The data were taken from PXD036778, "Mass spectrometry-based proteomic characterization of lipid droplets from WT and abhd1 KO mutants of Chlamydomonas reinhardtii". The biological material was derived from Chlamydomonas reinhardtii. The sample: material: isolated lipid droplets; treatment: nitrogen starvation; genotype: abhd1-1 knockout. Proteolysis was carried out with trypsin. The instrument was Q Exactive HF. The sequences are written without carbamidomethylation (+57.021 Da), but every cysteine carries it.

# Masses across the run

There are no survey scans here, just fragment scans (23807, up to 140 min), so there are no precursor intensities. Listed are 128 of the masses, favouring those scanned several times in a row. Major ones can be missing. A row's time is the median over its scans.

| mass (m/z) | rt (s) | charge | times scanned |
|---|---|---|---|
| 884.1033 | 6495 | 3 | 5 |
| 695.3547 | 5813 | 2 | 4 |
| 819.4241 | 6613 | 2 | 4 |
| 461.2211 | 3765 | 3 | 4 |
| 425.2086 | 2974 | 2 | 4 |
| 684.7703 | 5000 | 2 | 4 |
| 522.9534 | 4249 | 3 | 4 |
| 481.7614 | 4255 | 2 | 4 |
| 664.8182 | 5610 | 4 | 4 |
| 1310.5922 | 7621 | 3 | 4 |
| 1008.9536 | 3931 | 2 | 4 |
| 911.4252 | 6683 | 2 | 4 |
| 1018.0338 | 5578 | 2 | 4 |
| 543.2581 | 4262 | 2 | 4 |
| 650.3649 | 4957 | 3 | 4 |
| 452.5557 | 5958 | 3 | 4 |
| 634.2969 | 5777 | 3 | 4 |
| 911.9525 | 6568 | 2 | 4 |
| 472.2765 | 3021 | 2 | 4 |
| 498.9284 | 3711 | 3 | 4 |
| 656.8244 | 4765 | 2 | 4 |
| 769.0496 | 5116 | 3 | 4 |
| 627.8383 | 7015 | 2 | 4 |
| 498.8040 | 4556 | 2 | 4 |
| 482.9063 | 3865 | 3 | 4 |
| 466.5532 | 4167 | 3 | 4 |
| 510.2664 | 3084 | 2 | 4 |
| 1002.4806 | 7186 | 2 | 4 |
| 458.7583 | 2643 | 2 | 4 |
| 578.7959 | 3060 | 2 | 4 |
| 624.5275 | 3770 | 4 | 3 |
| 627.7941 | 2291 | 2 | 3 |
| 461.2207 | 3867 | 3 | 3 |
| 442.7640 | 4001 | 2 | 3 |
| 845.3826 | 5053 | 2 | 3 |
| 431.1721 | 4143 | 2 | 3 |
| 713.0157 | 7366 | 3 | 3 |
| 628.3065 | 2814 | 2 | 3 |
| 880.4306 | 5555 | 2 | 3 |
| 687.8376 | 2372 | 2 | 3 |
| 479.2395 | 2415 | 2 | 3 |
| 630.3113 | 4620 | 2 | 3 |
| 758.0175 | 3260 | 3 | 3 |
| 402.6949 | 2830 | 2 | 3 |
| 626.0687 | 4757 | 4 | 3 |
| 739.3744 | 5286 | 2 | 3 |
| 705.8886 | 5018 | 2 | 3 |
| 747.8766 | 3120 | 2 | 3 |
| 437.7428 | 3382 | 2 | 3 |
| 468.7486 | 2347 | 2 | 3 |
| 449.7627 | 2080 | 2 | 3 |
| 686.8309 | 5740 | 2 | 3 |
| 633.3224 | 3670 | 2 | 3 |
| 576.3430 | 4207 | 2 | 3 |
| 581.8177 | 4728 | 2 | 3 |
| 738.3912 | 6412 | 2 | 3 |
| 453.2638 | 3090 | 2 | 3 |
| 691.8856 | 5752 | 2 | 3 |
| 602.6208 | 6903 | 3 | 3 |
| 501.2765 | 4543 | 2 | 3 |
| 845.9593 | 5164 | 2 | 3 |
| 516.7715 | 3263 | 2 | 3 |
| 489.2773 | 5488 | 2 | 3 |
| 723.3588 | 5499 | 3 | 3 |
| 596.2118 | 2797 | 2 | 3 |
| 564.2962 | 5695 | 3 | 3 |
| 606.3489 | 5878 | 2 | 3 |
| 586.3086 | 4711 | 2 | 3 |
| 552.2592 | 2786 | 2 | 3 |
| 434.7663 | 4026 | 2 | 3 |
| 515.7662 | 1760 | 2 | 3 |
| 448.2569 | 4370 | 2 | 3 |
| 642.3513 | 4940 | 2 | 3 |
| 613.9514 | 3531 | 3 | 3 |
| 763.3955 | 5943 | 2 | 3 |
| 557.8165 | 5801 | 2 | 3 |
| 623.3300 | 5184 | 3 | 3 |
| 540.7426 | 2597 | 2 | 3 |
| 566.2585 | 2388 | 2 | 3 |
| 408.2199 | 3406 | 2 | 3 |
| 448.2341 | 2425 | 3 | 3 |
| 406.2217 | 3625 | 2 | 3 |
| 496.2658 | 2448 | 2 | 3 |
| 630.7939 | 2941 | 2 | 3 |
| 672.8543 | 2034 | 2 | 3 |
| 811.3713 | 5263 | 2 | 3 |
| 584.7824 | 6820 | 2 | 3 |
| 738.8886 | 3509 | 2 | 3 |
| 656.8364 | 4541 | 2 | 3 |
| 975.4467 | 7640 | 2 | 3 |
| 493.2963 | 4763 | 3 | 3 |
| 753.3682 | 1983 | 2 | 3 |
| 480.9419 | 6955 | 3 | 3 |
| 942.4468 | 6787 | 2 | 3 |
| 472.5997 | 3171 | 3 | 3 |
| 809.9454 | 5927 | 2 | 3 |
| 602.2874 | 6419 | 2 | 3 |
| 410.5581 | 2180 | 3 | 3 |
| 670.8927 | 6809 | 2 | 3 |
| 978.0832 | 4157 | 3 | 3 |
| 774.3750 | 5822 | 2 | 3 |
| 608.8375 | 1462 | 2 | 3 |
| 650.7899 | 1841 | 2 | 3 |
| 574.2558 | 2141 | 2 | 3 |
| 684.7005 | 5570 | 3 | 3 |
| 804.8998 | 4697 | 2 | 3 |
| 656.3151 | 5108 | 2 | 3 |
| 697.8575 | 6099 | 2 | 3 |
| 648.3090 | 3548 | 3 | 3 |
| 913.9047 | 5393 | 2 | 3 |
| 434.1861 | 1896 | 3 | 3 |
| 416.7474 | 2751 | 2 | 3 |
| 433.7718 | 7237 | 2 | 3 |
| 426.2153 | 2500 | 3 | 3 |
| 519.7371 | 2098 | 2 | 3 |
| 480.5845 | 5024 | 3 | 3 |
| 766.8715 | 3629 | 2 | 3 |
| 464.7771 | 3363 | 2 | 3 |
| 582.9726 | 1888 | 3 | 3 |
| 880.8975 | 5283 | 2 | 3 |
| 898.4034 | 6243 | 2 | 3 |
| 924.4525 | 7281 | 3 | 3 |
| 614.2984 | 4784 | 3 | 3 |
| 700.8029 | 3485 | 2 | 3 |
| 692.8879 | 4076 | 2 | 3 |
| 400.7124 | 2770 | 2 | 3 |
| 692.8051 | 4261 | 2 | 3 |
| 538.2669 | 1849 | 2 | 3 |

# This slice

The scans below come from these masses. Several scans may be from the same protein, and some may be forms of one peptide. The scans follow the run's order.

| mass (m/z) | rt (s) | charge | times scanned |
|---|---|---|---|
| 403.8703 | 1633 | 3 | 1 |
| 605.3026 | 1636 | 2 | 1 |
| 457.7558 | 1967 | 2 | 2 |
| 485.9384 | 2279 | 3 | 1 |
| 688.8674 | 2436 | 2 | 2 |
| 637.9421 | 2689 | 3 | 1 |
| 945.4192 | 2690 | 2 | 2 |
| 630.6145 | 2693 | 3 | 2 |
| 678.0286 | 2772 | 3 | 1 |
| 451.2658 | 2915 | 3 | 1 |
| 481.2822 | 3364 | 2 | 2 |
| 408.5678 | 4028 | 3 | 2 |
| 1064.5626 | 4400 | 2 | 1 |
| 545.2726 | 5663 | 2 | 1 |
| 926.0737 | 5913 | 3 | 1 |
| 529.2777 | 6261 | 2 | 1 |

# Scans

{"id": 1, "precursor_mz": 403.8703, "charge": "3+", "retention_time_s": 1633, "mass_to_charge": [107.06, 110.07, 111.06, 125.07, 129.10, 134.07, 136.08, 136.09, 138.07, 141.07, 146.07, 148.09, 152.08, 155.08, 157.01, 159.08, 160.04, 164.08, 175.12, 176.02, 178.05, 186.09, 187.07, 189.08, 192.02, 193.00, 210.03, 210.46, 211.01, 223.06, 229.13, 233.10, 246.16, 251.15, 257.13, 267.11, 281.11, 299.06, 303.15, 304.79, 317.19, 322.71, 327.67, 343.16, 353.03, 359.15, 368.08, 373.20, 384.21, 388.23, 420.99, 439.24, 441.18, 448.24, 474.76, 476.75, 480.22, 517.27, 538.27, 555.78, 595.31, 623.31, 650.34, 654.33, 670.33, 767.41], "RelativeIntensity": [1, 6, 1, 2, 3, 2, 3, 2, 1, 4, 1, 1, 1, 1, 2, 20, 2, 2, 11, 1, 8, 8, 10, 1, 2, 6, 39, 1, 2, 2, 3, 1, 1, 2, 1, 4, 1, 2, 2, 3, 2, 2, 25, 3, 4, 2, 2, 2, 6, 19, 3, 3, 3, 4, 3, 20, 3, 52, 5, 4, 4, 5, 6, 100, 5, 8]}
Ranking:
1. DAAGGALHEAAAR [99%]
Protein: Uncharacterized protein (CHLRE_06g255050v5, A0A2K3DMB0)
Interpreted peaks: 110.07 H immonium, 159.08 a2, 175.12 y1, 186.09 internal AGG, 187.07 b2, 229.13 y2-NH3, 246.16 y2, 251.15 internal LH, 257.13 internal AAGG, 267.11 internal HE, 317.19 y3, 327.67 y6^2, 384.21 y7^2, 388.23 y4, 439.24 y9-H2O^2, 448.24 y9^2, 476.75 y10^2, 517.27 y5, 654.33 y6, 767.41 y7

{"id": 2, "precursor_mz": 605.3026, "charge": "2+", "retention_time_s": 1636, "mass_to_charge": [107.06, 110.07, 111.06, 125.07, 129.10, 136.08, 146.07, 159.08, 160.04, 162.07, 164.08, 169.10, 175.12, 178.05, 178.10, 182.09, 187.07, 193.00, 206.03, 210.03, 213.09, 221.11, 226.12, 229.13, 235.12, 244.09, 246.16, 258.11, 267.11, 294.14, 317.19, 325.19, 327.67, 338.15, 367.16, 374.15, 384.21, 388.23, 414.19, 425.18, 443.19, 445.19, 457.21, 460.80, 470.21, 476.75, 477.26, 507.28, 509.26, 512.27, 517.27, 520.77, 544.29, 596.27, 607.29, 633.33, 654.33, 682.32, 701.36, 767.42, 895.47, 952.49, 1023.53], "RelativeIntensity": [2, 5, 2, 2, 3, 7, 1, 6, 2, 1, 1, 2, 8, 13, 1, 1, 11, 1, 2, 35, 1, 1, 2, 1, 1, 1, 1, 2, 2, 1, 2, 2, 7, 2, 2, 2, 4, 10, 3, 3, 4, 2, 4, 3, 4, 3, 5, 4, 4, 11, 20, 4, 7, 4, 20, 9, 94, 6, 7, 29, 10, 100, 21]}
Same neutral mass as scan 1, in a different charge state and at about the same time. Recurring here: that scan's y3, y4, y5, y6, y6^2, y7, y7^2 and y10^2.
Ranking:
1. DAAGGALHEAAAR [99%]
Protein: Uncharacterized protein (CHLRE_06g255050v5, A0A2K3DMB0)
Interpreted peaks: 110.07 H immonium, 159.08 a2, 175.12 y1, 187.07 b2, 229.13 y2-NH3, 246.16 y2, 258.11 b3, 317.19 y3, 327.67 y6^2, 338.15 internal HEA, 384.21 y7^2, 388.23 y4, 425.18 b6-H2O, 443.19 b6, 476.75 y10^2, 512.27 y11^2, 517.27 y5, 654.33 y6, 767.42 y7, 895.47 y9, 952.49 y10, 1023.53 y11

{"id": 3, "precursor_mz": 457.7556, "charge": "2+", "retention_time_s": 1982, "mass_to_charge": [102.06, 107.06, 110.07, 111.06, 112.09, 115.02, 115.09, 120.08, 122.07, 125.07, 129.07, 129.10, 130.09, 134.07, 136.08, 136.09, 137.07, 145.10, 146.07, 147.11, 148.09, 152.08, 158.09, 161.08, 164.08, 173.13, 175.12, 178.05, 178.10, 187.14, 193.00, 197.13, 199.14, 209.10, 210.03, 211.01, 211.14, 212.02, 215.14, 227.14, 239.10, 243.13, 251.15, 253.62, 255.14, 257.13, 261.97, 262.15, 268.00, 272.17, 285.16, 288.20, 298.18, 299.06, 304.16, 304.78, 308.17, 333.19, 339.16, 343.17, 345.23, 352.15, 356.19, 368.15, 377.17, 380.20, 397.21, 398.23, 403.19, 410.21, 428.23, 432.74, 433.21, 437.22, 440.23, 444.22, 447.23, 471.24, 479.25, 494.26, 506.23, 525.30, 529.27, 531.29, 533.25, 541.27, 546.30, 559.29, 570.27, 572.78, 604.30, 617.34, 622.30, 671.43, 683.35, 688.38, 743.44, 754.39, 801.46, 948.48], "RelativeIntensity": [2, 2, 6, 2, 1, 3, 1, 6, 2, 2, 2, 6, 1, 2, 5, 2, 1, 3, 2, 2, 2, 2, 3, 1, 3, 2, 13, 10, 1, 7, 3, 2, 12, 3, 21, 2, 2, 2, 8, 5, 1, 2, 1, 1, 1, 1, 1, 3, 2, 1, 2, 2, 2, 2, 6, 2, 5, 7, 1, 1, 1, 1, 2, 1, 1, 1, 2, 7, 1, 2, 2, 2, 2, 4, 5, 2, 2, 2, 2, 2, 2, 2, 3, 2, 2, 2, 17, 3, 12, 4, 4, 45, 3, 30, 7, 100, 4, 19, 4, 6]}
Ranking:
1. [Acetyl]-ALAANVASR [85%]
Protein: Glycosyltransferase subfamily 4-like N-terminal domain-containing protein (CHLRE_12g516550v5, A0A2K3D3T2)
Interpreted peaks: 112.09 R-NH3 immonium, 158.09 y1-NH3, 175.12 y1, 199.14 a2, 227.14 b2, 257.13 internal AAN, 262.15 y2, 285.16 internal ANV, 298.18 b3, 333.19 y3, 529.27 y5-NH3, 546.30 y5, 617.34 y6, 688.38 y7, 801.46 y8

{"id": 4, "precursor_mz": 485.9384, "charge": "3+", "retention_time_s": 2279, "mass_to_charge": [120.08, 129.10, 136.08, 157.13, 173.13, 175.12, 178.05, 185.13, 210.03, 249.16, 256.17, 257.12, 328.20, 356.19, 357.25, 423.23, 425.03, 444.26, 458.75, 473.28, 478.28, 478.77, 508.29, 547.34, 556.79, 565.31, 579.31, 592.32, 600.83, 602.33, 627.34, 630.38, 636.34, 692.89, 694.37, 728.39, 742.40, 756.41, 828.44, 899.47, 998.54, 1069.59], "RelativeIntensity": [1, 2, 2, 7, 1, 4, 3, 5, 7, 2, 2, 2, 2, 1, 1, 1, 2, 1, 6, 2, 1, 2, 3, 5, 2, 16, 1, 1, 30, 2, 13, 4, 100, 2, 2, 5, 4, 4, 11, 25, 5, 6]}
Ranking:
1. ALAANVASREQGLR [99%]
Protein: Glycosyltransferase subfamily 4-like N-terminal domain-containing protein (CHLRE_12g516550v5, A0A2K3D3T2)
Interpreted peaks: 157.13 a2, 175.12 y1, 185.13 b2, 256.17 b3, 257.12 internal AAN, 328.20 y3-NH3, 356.19 internal AANV, 423.23 y7^2, 458.75 y8^2, 473.28 y4, 508.29 y9^2, 556.79 y10-NH3^2, 565.31 y10^2, 592.32 y11-NH3^2, 600.83 y11^2, 627.34 y12-H2O^2, 636.34 y12^2, 692.89 y13^2, 828.44 y7-NH3, 899.47 y8-NH3, 998.54 y9-NH3

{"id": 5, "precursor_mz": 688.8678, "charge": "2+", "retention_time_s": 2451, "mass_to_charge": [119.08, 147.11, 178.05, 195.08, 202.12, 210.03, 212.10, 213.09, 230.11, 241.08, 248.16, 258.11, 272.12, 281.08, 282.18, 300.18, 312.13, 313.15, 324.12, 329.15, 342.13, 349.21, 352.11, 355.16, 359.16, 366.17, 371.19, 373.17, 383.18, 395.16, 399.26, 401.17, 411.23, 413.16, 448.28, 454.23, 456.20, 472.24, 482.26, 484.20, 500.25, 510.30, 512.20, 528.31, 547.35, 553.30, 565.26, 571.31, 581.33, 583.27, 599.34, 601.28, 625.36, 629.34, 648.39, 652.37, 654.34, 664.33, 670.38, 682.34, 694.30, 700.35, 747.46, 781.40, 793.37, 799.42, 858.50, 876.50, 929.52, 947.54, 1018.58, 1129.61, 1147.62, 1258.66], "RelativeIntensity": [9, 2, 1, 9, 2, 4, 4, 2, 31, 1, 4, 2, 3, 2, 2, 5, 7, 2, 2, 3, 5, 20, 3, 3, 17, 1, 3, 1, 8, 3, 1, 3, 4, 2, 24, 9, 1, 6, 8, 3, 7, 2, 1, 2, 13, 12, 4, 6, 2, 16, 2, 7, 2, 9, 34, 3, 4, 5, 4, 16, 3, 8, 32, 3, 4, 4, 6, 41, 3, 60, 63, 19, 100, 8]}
Ranking:
1. TQEAAEVTVVTTK [99%]
Protein: Glycosyltransferase subfamily 4-like N-terminal domain-containing protein (CHLRE_12g516550v5, A0A2K3D3T2)
Interpreted peaks: 147.11 y1, 202.12 a2, 212.10 b2-H2O, 213.09 b2-NH3, 230.11 b2, 248.16 y2, 258.11 internal QE, 272.12 internal EAA, 329.15 internal QEA, 342.13 b3-NH3, 349.21 y3, 359.16 b3, 371.19 internal AAEV, 399.26 internal VTVV, 401.17 internal EAAE, 413.16 b4-NH3, 448.28 y4, 484.20 b5-NH3, 547.35 y5, 629.34 y12-H2O^2, 648.39 y6, 747.46 y7, 858.50 y8-H2O, 876.50 y8, 947.54 y9, 1018.58 y10, 1129.61 y11-H2O, 1147.62 y11, 1258.66 y12-NH3

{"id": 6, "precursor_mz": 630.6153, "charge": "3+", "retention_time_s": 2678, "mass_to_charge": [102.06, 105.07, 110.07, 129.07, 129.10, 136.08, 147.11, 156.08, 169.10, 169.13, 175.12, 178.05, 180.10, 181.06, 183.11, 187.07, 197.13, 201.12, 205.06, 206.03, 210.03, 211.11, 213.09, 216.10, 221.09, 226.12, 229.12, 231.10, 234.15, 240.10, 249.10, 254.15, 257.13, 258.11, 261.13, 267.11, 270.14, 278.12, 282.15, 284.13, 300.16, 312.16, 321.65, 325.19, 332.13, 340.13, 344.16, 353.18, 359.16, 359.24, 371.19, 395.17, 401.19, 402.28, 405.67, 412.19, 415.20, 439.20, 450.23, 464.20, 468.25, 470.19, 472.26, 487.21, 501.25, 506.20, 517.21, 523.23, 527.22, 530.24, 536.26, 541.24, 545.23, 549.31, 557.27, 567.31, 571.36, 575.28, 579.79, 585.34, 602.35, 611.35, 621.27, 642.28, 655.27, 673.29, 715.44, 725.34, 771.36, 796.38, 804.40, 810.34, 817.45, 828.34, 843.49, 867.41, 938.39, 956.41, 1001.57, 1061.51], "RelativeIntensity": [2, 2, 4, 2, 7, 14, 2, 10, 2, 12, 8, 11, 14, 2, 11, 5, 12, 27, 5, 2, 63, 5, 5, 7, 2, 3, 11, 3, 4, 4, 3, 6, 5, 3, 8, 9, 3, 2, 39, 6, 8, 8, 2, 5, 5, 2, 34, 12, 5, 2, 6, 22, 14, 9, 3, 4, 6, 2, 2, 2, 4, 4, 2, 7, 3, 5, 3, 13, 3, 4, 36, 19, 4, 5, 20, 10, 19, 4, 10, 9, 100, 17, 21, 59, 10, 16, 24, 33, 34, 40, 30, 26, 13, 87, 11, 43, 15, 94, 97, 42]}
Ranking:
1. EVAAPVM[Oxidation]GYGAGETEQQH [99%]
Protein: Glycosyltransferase subfamily 4-like N-terminal domain-containing protein (CHLRE_12g516550v5, A0A2K3D3T2)
Interpreted peaks: 102.06 a1, 110.07 H immonium, 136.08 Y immonium, 156.08 y1, 201.12 a2, 211.11 b2-H2O, 229.12 b2, 240.10 internal AGE-H2O, 258.11 internal AGE, 267.11 y2-NH3, 278.12 internal GYG, 282.15 b3-H2O, 284.13 y2, 300.16 b3, 321.65 y5^2, 344.16 internal PVM[Oxidation], 353.18 b4-H2O, 359.16 internal TEQ, 371.19 b4, 395.17 y3-NH3, 401.19 internal PVM[Oxidation]G, 405.67 y7-H2O^2, 412.19 y3, 415.20 internal APVM[Oxidation], 450.23 b5-H2O, 468.25 b5, 470.19 y9-NH3^2, 487.21 internal TEQQ, 523.23 y4-H2O, 541.24 y4, 549.31 b6-H2O, 567.31 b6, 621.27 internal PVM[Oxidation]GYG, 642.28 y5, 771.36 b8, 810.34 y7-H2O, 828.34 y7, 938.39 y9-H2O, 956.41 y9

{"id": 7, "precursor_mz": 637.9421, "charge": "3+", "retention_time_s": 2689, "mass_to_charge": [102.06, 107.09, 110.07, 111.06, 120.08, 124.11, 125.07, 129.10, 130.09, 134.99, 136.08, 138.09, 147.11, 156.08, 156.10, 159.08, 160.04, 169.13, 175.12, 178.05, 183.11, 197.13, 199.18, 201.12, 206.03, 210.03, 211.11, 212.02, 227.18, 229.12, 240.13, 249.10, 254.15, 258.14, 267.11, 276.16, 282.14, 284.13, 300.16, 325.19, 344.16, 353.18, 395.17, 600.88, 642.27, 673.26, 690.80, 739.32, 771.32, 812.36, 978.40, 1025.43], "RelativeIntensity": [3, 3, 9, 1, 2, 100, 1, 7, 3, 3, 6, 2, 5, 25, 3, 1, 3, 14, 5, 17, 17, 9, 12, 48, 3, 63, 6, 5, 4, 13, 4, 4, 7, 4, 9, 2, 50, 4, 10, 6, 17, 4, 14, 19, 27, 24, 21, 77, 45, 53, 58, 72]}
Ranking:
1. EVAAPVM[Oxidation]GYGAGETEQQH with a sodium ion in place of a proton (+21.982 Da) (unlocalised) [40%]
Protein: Glycosyltransferase subfamily 4-like N-terminal domain-containing protein (CHLRE_12g516550v5, A0A2K3D3T2), if the peptide is right
Interpreted peaks: 102.06 a1, 110.07 H immonium, 136.08 Y immonium, 156.08 y1, 201.12 a2, 211.11 b2-H2O, 229.12 b2, 240.13 internal AAP, 267.11 y2-NH3, 282.14 b3-H2O, 284.13 y2, 300.16 b3, 344.16 internal PVM[Oxidation], 353.18 b4-H2O, 395.17 y3-NH3, 673.26 y12^2, 739.32 y14-CH4SO^2, 771.32 y14^2, 978.40 y9

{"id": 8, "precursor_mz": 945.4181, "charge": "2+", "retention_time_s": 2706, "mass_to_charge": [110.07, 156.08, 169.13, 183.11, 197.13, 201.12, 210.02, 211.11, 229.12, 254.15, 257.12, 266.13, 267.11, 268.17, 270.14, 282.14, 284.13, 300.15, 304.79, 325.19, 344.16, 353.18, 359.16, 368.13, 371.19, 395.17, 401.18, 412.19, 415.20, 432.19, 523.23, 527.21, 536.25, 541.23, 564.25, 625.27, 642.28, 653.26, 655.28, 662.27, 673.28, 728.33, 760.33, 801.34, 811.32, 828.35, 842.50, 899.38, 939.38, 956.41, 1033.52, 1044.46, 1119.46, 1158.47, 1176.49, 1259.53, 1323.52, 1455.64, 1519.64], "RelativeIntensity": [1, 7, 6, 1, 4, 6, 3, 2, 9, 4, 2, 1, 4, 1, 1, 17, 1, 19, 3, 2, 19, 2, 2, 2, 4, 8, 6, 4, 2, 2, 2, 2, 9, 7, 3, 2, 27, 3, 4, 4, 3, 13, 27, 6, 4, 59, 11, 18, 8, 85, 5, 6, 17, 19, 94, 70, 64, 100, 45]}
The same neutral mass as scan 6, at another charge and at about the same time. The peaks in common include that scan's b4, y1, y2, y3, y4, y5, y7 and y9.
Ranking:
1. EVAAPVM[Oxidation]GYGAGETEQQH [99%]
Protein: Glycosyltransferase subfamily 4-like N-terminal domain-containing protein (CHLRE_12g516550v5, A0A2K3D3T2)
Interpreted peaks: 110.07 H immonium, 156.08 y1, 169.13 internal PV-CO, 197.13 internal PV, 201.12 a2, 211.11 b2-H2O, 229.12 b2, 257.12 internal QQ, 266.13 y2-H2O, 267.11 y2-NH3, 268.17 internal APV, 282.14 b3-H2O, 284.13 y2, 300.15 b3, 344.16 internal PVM[Oxidation], 353.18 b4-H2O, 368.13 internal M[Oxidation]GY, 371.19 b4, 395.17 y3-NH3, 401.18 internal PVM[Oxidation]G, 412.19 y3, 415.20 internal APVM[Oxidation], 523.23 y4-H2O, 541.23 y4, 642.28 y5, 653.26 y12-H2O^2, 662.27 y12^2, 728.33 y14-CH4SO^2, 760.33 y14^2, 811.32 y7-NH3, 828.35 y7, 899.38 y8, 939.38 y9-NH3, 956.41 y9, 1119.46 y10, 1158.47 y11-H2O, 1176.49 y11, 1259.53 y12-CH4SO, 1323.52 y12, 1455.64 y14-CH4SO, 1519.64 y14

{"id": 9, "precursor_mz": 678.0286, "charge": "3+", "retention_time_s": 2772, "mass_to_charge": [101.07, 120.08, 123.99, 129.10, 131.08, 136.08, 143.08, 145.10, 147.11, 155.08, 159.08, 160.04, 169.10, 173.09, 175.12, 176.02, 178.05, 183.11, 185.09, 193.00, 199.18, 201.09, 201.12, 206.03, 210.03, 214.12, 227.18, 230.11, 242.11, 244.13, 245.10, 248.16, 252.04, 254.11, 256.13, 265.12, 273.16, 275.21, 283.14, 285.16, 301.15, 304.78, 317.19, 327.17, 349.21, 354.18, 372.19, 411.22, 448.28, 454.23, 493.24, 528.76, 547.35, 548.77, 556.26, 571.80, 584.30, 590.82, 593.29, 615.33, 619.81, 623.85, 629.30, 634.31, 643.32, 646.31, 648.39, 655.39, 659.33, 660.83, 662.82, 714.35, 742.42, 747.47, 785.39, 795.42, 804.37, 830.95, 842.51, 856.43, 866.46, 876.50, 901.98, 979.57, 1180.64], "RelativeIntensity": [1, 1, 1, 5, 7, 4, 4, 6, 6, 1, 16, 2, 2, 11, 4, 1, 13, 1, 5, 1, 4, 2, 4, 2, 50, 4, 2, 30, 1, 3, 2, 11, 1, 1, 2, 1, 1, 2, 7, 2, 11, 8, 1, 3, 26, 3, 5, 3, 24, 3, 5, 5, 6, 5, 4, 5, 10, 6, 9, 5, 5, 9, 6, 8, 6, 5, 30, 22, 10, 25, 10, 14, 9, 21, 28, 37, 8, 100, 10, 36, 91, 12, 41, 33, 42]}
Against scan 5, the neutral mass is about 655.34 Da heavier. Recurring here: scan 5's y1, y2, y3, y4, y5, y6, y7 and y8.
Ranking:
1. SAAAAAGRTQEAAEVTVVTTK [99%]
Protein: Glycosyltransferase subfamily 4-like N-terminal domain-containing protein (CHLRE_12g516550v5, A0A2K3D3T2)
Interpreted peaks: 101.07 Q immonium, 129.10 y1-H2O, 131.08 a2, 143.08 internal AA, 147.11 y1, 159.08 b2, 173.09 internal EA-CO, 183.11 internal VT-H2O, 201.09 internal EA, 201.12 internal VT, 214.12 internal AAA, 230.11 b3, 248.16 y2, 273.16 a4, 283.14 b4-H2O, 285.16 internal AAAA, 301.15 b4, 349.21 y3, 354.18 b5-H2O, 372.19 b5, 448.28 y4, 547.35 y5, 648.39 y6, 747.47 y7, 795.42 y15^2, 830.95 y16^2, 866.46 y17^2, 876.50 y8, 901.98 y18^2

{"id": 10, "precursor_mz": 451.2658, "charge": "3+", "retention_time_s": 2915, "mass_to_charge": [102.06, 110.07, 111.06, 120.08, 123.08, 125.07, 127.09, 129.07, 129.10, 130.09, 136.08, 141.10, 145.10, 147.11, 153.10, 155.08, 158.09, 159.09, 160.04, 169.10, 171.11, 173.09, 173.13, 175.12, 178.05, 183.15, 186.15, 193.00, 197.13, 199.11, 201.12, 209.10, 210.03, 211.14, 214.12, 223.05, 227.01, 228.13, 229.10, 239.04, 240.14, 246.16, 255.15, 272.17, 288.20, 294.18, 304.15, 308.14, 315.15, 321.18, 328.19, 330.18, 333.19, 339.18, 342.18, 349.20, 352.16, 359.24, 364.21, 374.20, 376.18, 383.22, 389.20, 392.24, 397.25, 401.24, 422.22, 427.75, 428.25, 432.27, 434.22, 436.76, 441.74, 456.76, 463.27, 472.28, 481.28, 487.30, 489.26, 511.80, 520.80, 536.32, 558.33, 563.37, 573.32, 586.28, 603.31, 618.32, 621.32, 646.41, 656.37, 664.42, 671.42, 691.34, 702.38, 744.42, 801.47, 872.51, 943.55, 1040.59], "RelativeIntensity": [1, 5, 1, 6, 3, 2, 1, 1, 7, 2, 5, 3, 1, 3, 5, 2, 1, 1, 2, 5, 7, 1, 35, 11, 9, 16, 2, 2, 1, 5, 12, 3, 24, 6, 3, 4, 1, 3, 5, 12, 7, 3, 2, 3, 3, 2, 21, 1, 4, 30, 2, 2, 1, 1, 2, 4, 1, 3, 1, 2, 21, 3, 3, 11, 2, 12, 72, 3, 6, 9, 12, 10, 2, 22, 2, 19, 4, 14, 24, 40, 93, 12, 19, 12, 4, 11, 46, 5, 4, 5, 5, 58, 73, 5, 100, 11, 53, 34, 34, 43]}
Ranking:
1. TPLPAAHTLFRK [99%]
Protein: Glycosyltransferase subfamily 4-like N-terminal domain-containing protein (CHLRE_12g516550v5, A0A2K3D3T2)
Interpreted peaks: 110.07 H immonium, 120.08 F immonium, 129.10 y1-H2O, 130.09 y1-NH3, 147.11 y1, 171.11 a2, 199.11 b2, 240.14 internal PAA, 294.18 b3-H2O, 392.24 y6-H2O^2, 401.24 y6^2, 427.75 y7-H2O^2, 432.27 y3-H2O, 436.76 y7^2, 463.27 y8-H2O^2, 472.28 y8^2, 511.80 y9-H2O^2, 520.80 y9^2, 563.37 y4, 646.41 y5-H2O, 664.42 y5, 801.47 y6, 872.51 y7, 943.55 y8, 1040.59 y9

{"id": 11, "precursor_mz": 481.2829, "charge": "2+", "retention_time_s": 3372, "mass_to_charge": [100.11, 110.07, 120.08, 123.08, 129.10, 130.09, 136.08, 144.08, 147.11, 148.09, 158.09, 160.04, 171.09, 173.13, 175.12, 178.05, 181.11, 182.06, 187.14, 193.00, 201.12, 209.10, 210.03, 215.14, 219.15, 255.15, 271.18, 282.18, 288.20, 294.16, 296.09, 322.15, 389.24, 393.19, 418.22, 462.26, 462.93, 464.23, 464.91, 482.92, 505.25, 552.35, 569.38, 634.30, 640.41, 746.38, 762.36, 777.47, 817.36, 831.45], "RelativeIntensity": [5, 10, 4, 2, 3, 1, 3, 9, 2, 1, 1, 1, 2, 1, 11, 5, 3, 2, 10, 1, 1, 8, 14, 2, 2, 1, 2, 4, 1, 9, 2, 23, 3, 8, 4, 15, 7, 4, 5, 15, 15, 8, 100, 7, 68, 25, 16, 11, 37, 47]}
Ranking:
1. [Acetyl]-AAHAPALLR [98%]
Protein: PNPLA domain-containing protein (CHLRE_04g214700v5, A0A2K3DTR7)
Interpreted peaks: 110.07 H immonium, 158.09 y1-NH3, 175.12 y1, 181.11 internal AH-CO, 209.10 internal AH, 271.18 y2-NH3, 282.18 internal PAL, 288.20 y2, 294.16 a3, 322.15 b3, 389.24 y7^2, 393.19 b4, 552.35 y5-NH3, 569.38 y5, 640.41 y6, 777.47 y7

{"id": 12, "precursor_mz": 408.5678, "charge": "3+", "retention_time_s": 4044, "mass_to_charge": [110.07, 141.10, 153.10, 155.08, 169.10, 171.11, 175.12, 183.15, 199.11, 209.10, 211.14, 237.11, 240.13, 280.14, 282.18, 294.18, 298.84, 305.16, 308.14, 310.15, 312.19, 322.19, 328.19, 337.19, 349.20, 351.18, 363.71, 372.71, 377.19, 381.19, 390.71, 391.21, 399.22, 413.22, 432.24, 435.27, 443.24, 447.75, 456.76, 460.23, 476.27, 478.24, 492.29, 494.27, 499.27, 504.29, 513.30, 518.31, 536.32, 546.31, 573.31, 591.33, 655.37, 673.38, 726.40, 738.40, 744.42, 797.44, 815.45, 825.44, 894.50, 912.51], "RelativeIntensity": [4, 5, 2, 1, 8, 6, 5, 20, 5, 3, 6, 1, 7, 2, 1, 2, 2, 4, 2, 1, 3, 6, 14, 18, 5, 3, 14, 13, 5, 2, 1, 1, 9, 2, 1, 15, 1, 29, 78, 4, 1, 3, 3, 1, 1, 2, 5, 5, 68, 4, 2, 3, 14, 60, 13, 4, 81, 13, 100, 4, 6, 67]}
Relative to scan 10, this peptide measures about 128.09 Da lighter. The peaks in common include that scan's b2. Moved by the same mass, divided by the ion's charge: scan 10's y4 to 435.27 (y3 here), y5 to 536.32 (y4 here), y6 to 673.38 (y5 here), y6^2 to 337.19 (y5^2 here), y7 to 744.42 (y6 here).
Ranking:
1. TPLPAAHTLFR [99%]
Protein: Glycosyltransferase subfamily 4-like N-terminal domain-containing protein (CHLRE_12g516550v5, A0A2K3D3T2)
Interpreted peaks: 110.07 H immonium, 141.10 internal PA-CO, 169.10 internal PA, 171.11 a2, 175.12 y1, 183.15 internal PL-CO, 199.11 b2, 209.10 internal AH, 211.14 internal PL, 240.13 internal PAA, 280.14 internal AAH, 282.18 internal LPA, 294.18 b3-H2O, 305.16 y2-NH3, 310.15 internal AHT, 312.19 b3, 322.19 y2, 328.19 y5-H2O^2, 337.19 y5^2, 363.71 y6-H2O^2, 372.71 y6^2, 377.19 internal PAAH, 381.19 internal AAHT, 399.22 y7-H2O^2, 435.27 y3, 447.75 y8-H2O^2, 456.76 y8^2, 478.24 internal PAAHT, 504.29 y9-H2O^2, 513.30 y9^2, 518.31 y4-H2O, 536.32 y4, 591.33 internal PAAHTL, 655.37 y5-H2O, 673.38 y5, 726.40 y6-H2O, 744.42 y6, 797.44 y7-H2O, 815.45 y7, 894.50 y8-H2O, 912.51 y8

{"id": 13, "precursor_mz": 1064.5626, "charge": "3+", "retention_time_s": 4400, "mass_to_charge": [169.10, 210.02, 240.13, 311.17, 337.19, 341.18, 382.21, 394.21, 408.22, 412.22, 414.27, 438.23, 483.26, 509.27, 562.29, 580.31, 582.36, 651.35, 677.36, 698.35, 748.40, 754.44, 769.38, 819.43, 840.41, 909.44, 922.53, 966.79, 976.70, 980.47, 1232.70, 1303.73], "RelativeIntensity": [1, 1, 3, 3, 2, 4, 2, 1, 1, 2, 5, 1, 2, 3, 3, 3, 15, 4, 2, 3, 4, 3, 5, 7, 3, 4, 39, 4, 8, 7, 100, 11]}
Ranking:
1. AAPAAASSAAASAAAPAPAPTAAAAPAAAPATAPAPAVK picked at isotope +1 [90%]
Protein: Uncharacterized protein (CHLRE_03g167101v5, A0A2K3DWT3)
Interpreted peaks: 169.10 internal AP, 240.13 b3, 311.17 b4, 337.19 internal APAP, 382.21 b5, 408.22 internal PAAAP, 412.22 internal PTAAA, 414.27 y4, 438.23 internal PAPTA, 483.26 internal PTAAAA, 509.27 internal PAPTAA, 582.36 y6, 698.35 b9, 754.44 y8, 769.38 b10, 840.41 b11, 909.44 b12-H2O, 922.53 y10, 980.47 b13-H2O, 1232.70 y14, 1303.73 y15

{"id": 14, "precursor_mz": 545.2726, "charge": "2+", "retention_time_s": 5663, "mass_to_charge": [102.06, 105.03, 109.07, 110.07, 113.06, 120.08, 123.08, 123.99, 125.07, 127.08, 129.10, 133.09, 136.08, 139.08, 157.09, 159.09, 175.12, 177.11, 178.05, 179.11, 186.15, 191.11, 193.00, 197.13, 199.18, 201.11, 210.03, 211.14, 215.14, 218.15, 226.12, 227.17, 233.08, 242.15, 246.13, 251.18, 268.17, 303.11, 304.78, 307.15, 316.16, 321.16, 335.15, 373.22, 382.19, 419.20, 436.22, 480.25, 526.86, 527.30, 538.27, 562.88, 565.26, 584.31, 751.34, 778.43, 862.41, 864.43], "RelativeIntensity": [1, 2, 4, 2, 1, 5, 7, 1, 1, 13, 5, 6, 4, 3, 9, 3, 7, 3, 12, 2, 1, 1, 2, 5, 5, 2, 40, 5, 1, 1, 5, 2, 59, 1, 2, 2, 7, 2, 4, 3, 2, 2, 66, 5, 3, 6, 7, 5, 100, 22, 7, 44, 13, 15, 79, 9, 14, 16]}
Ranking:
1. AGPLWEW[Dioxidation]AK [90%]
Protein: Uncharacterized protein (CHLRE_15g640650v5, A0A2K3CWM5)
Interpreted peaks: 102.06 E immonium, 129.10 y1-H2O, 159.09 W immonium, 218.15 y2, 226.12 b3, 419.20 y3-NH3, 436.22 y3, 565.26 y4, 751.34 y5, 864.43 y6

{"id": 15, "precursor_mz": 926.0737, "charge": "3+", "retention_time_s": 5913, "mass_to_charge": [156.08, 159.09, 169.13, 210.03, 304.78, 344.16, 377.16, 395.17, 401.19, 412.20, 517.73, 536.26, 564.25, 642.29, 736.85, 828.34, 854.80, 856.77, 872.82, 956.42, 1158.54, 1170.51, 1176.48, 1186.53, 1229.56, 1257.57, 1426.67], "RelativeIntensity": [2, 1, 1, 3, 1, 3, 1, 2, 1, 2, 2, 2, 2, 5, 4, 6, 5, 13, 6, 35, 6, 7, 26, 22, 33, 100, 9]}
Relative to scan 6, this peptide measures about 886.38 Da heavier. The peaks in common include scan 6's y1, y3, y5, y7 and y9. Moved by the same mass: scan 6's b3 to 1186.53 (b9 here), b4 to 1257.57 (b10 here).
Ranking:
1. WDENWREVAAPVM[Oxidation]GYGAGETEQQH [90%]
Protein: Glycosyltransferase subfamily 4-like N-terminal domain-containing protein (CHLRE_12g516550v5, A0A2K3D3T2)
Interpreted peaks: 156.08 y1, 159.09 W immonium, 344.16 internal PVM[Oxidation], 377.16 y6-H2O^2, 395.17 y3-NH3, 401.19 internal PVM[Oxidation]G, 412.20 y3, 564.25 internal PVM[Oxidation]GY, 642.29 y5, 828.34 y7, 956.42 y9, 1158.54 a9, 1176.48 y11, 1186.53 b9, 1229.56 y22-NH3^2, 1257.57 b10

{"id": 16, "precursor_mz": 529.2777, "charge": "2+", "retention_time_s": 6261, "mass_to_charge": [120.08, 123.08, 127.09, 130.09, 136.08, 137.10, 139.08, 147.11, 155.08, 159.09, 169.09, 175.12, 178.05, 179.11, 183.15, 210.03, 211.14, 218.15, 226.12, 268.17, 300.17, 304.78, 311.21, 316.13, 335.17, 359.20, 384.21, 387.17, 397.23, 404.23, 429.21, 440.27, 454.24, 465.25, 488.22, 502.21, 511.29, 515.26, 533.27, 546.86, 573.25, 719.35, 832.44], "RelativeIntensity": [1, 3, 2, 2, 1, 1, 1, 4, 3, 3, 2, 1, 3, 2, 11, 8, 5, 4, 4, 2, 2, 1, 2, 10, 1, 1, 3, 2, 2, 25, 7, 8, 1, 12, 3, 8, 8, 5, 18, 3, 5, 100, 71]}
Relative to scan 14, this peptide measures about 31.99 Da lighter. The peaks in common include scan 14's b3 and y2. Moved by the same mass: scan 14's y3 to 404.23, y4 to 533.27, y5 to 719.35, y6 to 832.44.
Ranking:
1. AGPLWEWAK [99%]
Protein: Uncharacterized protein (CHLRE_15g640650v5, A0A2K3CWM5)
Interpreted peaks: 127.09 internal GP-CO, 130.09 y1-NH3, 147.11 y1, 155.08 internal GP, 159.09 W immonium, 183.15 internal PL-CO, 211.14 internal PL, 218.15 y2, 226.12 b3, 268.17 internal GPL, 300.17 internal LW, 316.13 internal WE, 397.23 internal PLW, 404.23 y3, 429.21 internal LWE, 465.25 y7^2, 502.21 internal WEW, 515.26 y4-H2O, 533.27 y4, 573.25 internal WEWA, 719.35 y5, 832.44 y6

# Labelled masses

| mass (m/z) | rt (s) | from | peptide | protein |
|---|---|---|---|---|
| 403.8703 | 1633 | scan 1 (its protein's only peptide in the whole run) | DAAGGALHEAAAR | Uncharacterized protein (A0A2K3DMB0) (rests on one peptide) |
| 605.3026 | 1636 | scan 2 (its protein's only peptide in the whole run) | DAAGGALHEAAAR | Uncharacterized protein (A0A2K3DMB0) (rests on one peptide) |
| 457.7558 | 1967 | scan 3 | [Acetyl]-ALAANVASR | Glycosyltransferase subfamily 4-like N-terminal domain-containing protein (A0A2K3D3T2) |
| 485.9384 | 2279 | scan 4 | ALAANVASREQGLR | Glycosyltransferase subfamily 4-like N-terminal domain-containing protein (A0A2K3D3T2) |
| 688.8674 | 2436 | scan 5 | TQEAAEVTVVTTK | Glycosyltransferase subfamily 4-like N-terminal domain-containing protein (A0A2K3D3T2) |
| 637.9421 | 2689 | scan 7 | EVAAPVM[Oxidation]GYGAGETEQQH, carrying a sodium ion in place of a proton (+21.982 Da) at an undetermined site (only a guess) | Glycosyltransferase subfamily 4-like N-terminal domain-containing protein (A0A2K3D3T2), if the peptide is right |
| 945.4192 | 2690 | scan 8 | EVAAPVM[Oxidation]GYGAGETEQQH | Glycosyltransferase subfamily 4-like N-terminal domain-containing protein (A0A2K3D3T2) |
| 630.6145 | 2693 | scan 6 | EVAAPVM[Oxidation]GYGAGETEQQH | Glycosyltransferase subfamily 4-like N-terminal domain-containing protein (A0A2K3D3T2) |
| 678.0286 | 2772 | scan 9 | SAAAAAGRTQEAAEVTVVTTK | Glycosyltransferase subfamily 4-like N-terminal domain-containing protein (A0A2K3D3T2) |
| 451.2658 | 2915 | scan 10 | TPLPAAHTLFRK | Glycosyltransferase subfamily 4-like N-terminal domain-containing protein (A0A2K3D3T2) |
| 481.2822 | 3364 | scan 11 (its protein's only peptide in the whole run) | [Acetyl]-AAHAPALLR | PNPLA domain-containing protein (A0A2K3DTR7) (rests on one peptide) |
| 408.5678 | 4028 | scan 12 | TPLPAAHTLFR | Glycosyltransferase subfamily 4-like N-terminal domain-containing protein (A0A2K3D3T2) |
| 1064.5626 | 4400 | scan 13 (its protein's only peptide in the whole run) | AAPAAASSAAASAAAPAPAPTAAAAPAAAPATAPAPAVK picked at isotope +1 | Uncharacterized protein (A0A2K3DWT3) (rests on one peptide) |
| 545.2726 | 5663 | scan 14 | AGPLWEW[Dioxidation]AK | Uncharacterized protein (A0A2K3CWM5) |
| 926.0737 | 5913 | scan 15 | WDENWREVAAPVM[Oxidation]GYGAGETEQQH | Glycosyltransferase subfamily 4-like N-terminal domain-containing protein (A0A2K3D3T2) |
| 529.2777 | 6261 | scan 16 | AGPLWEWAK | Uncharacterized protein (A0A2K3CWM5) |

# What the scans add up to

- Scans 3, 4, 5, 6, 8, 9, 10, 12 and 15: 8 peptides of Glycosyltransferase subfamily 4-like N-terminal domain-containing protein (CHLRE_12g516550v5, A0A2K3D3T2). These scans cover residues 109-120, 138-158 and 355-392 of its 392 residues. Scan 7 may belong here too.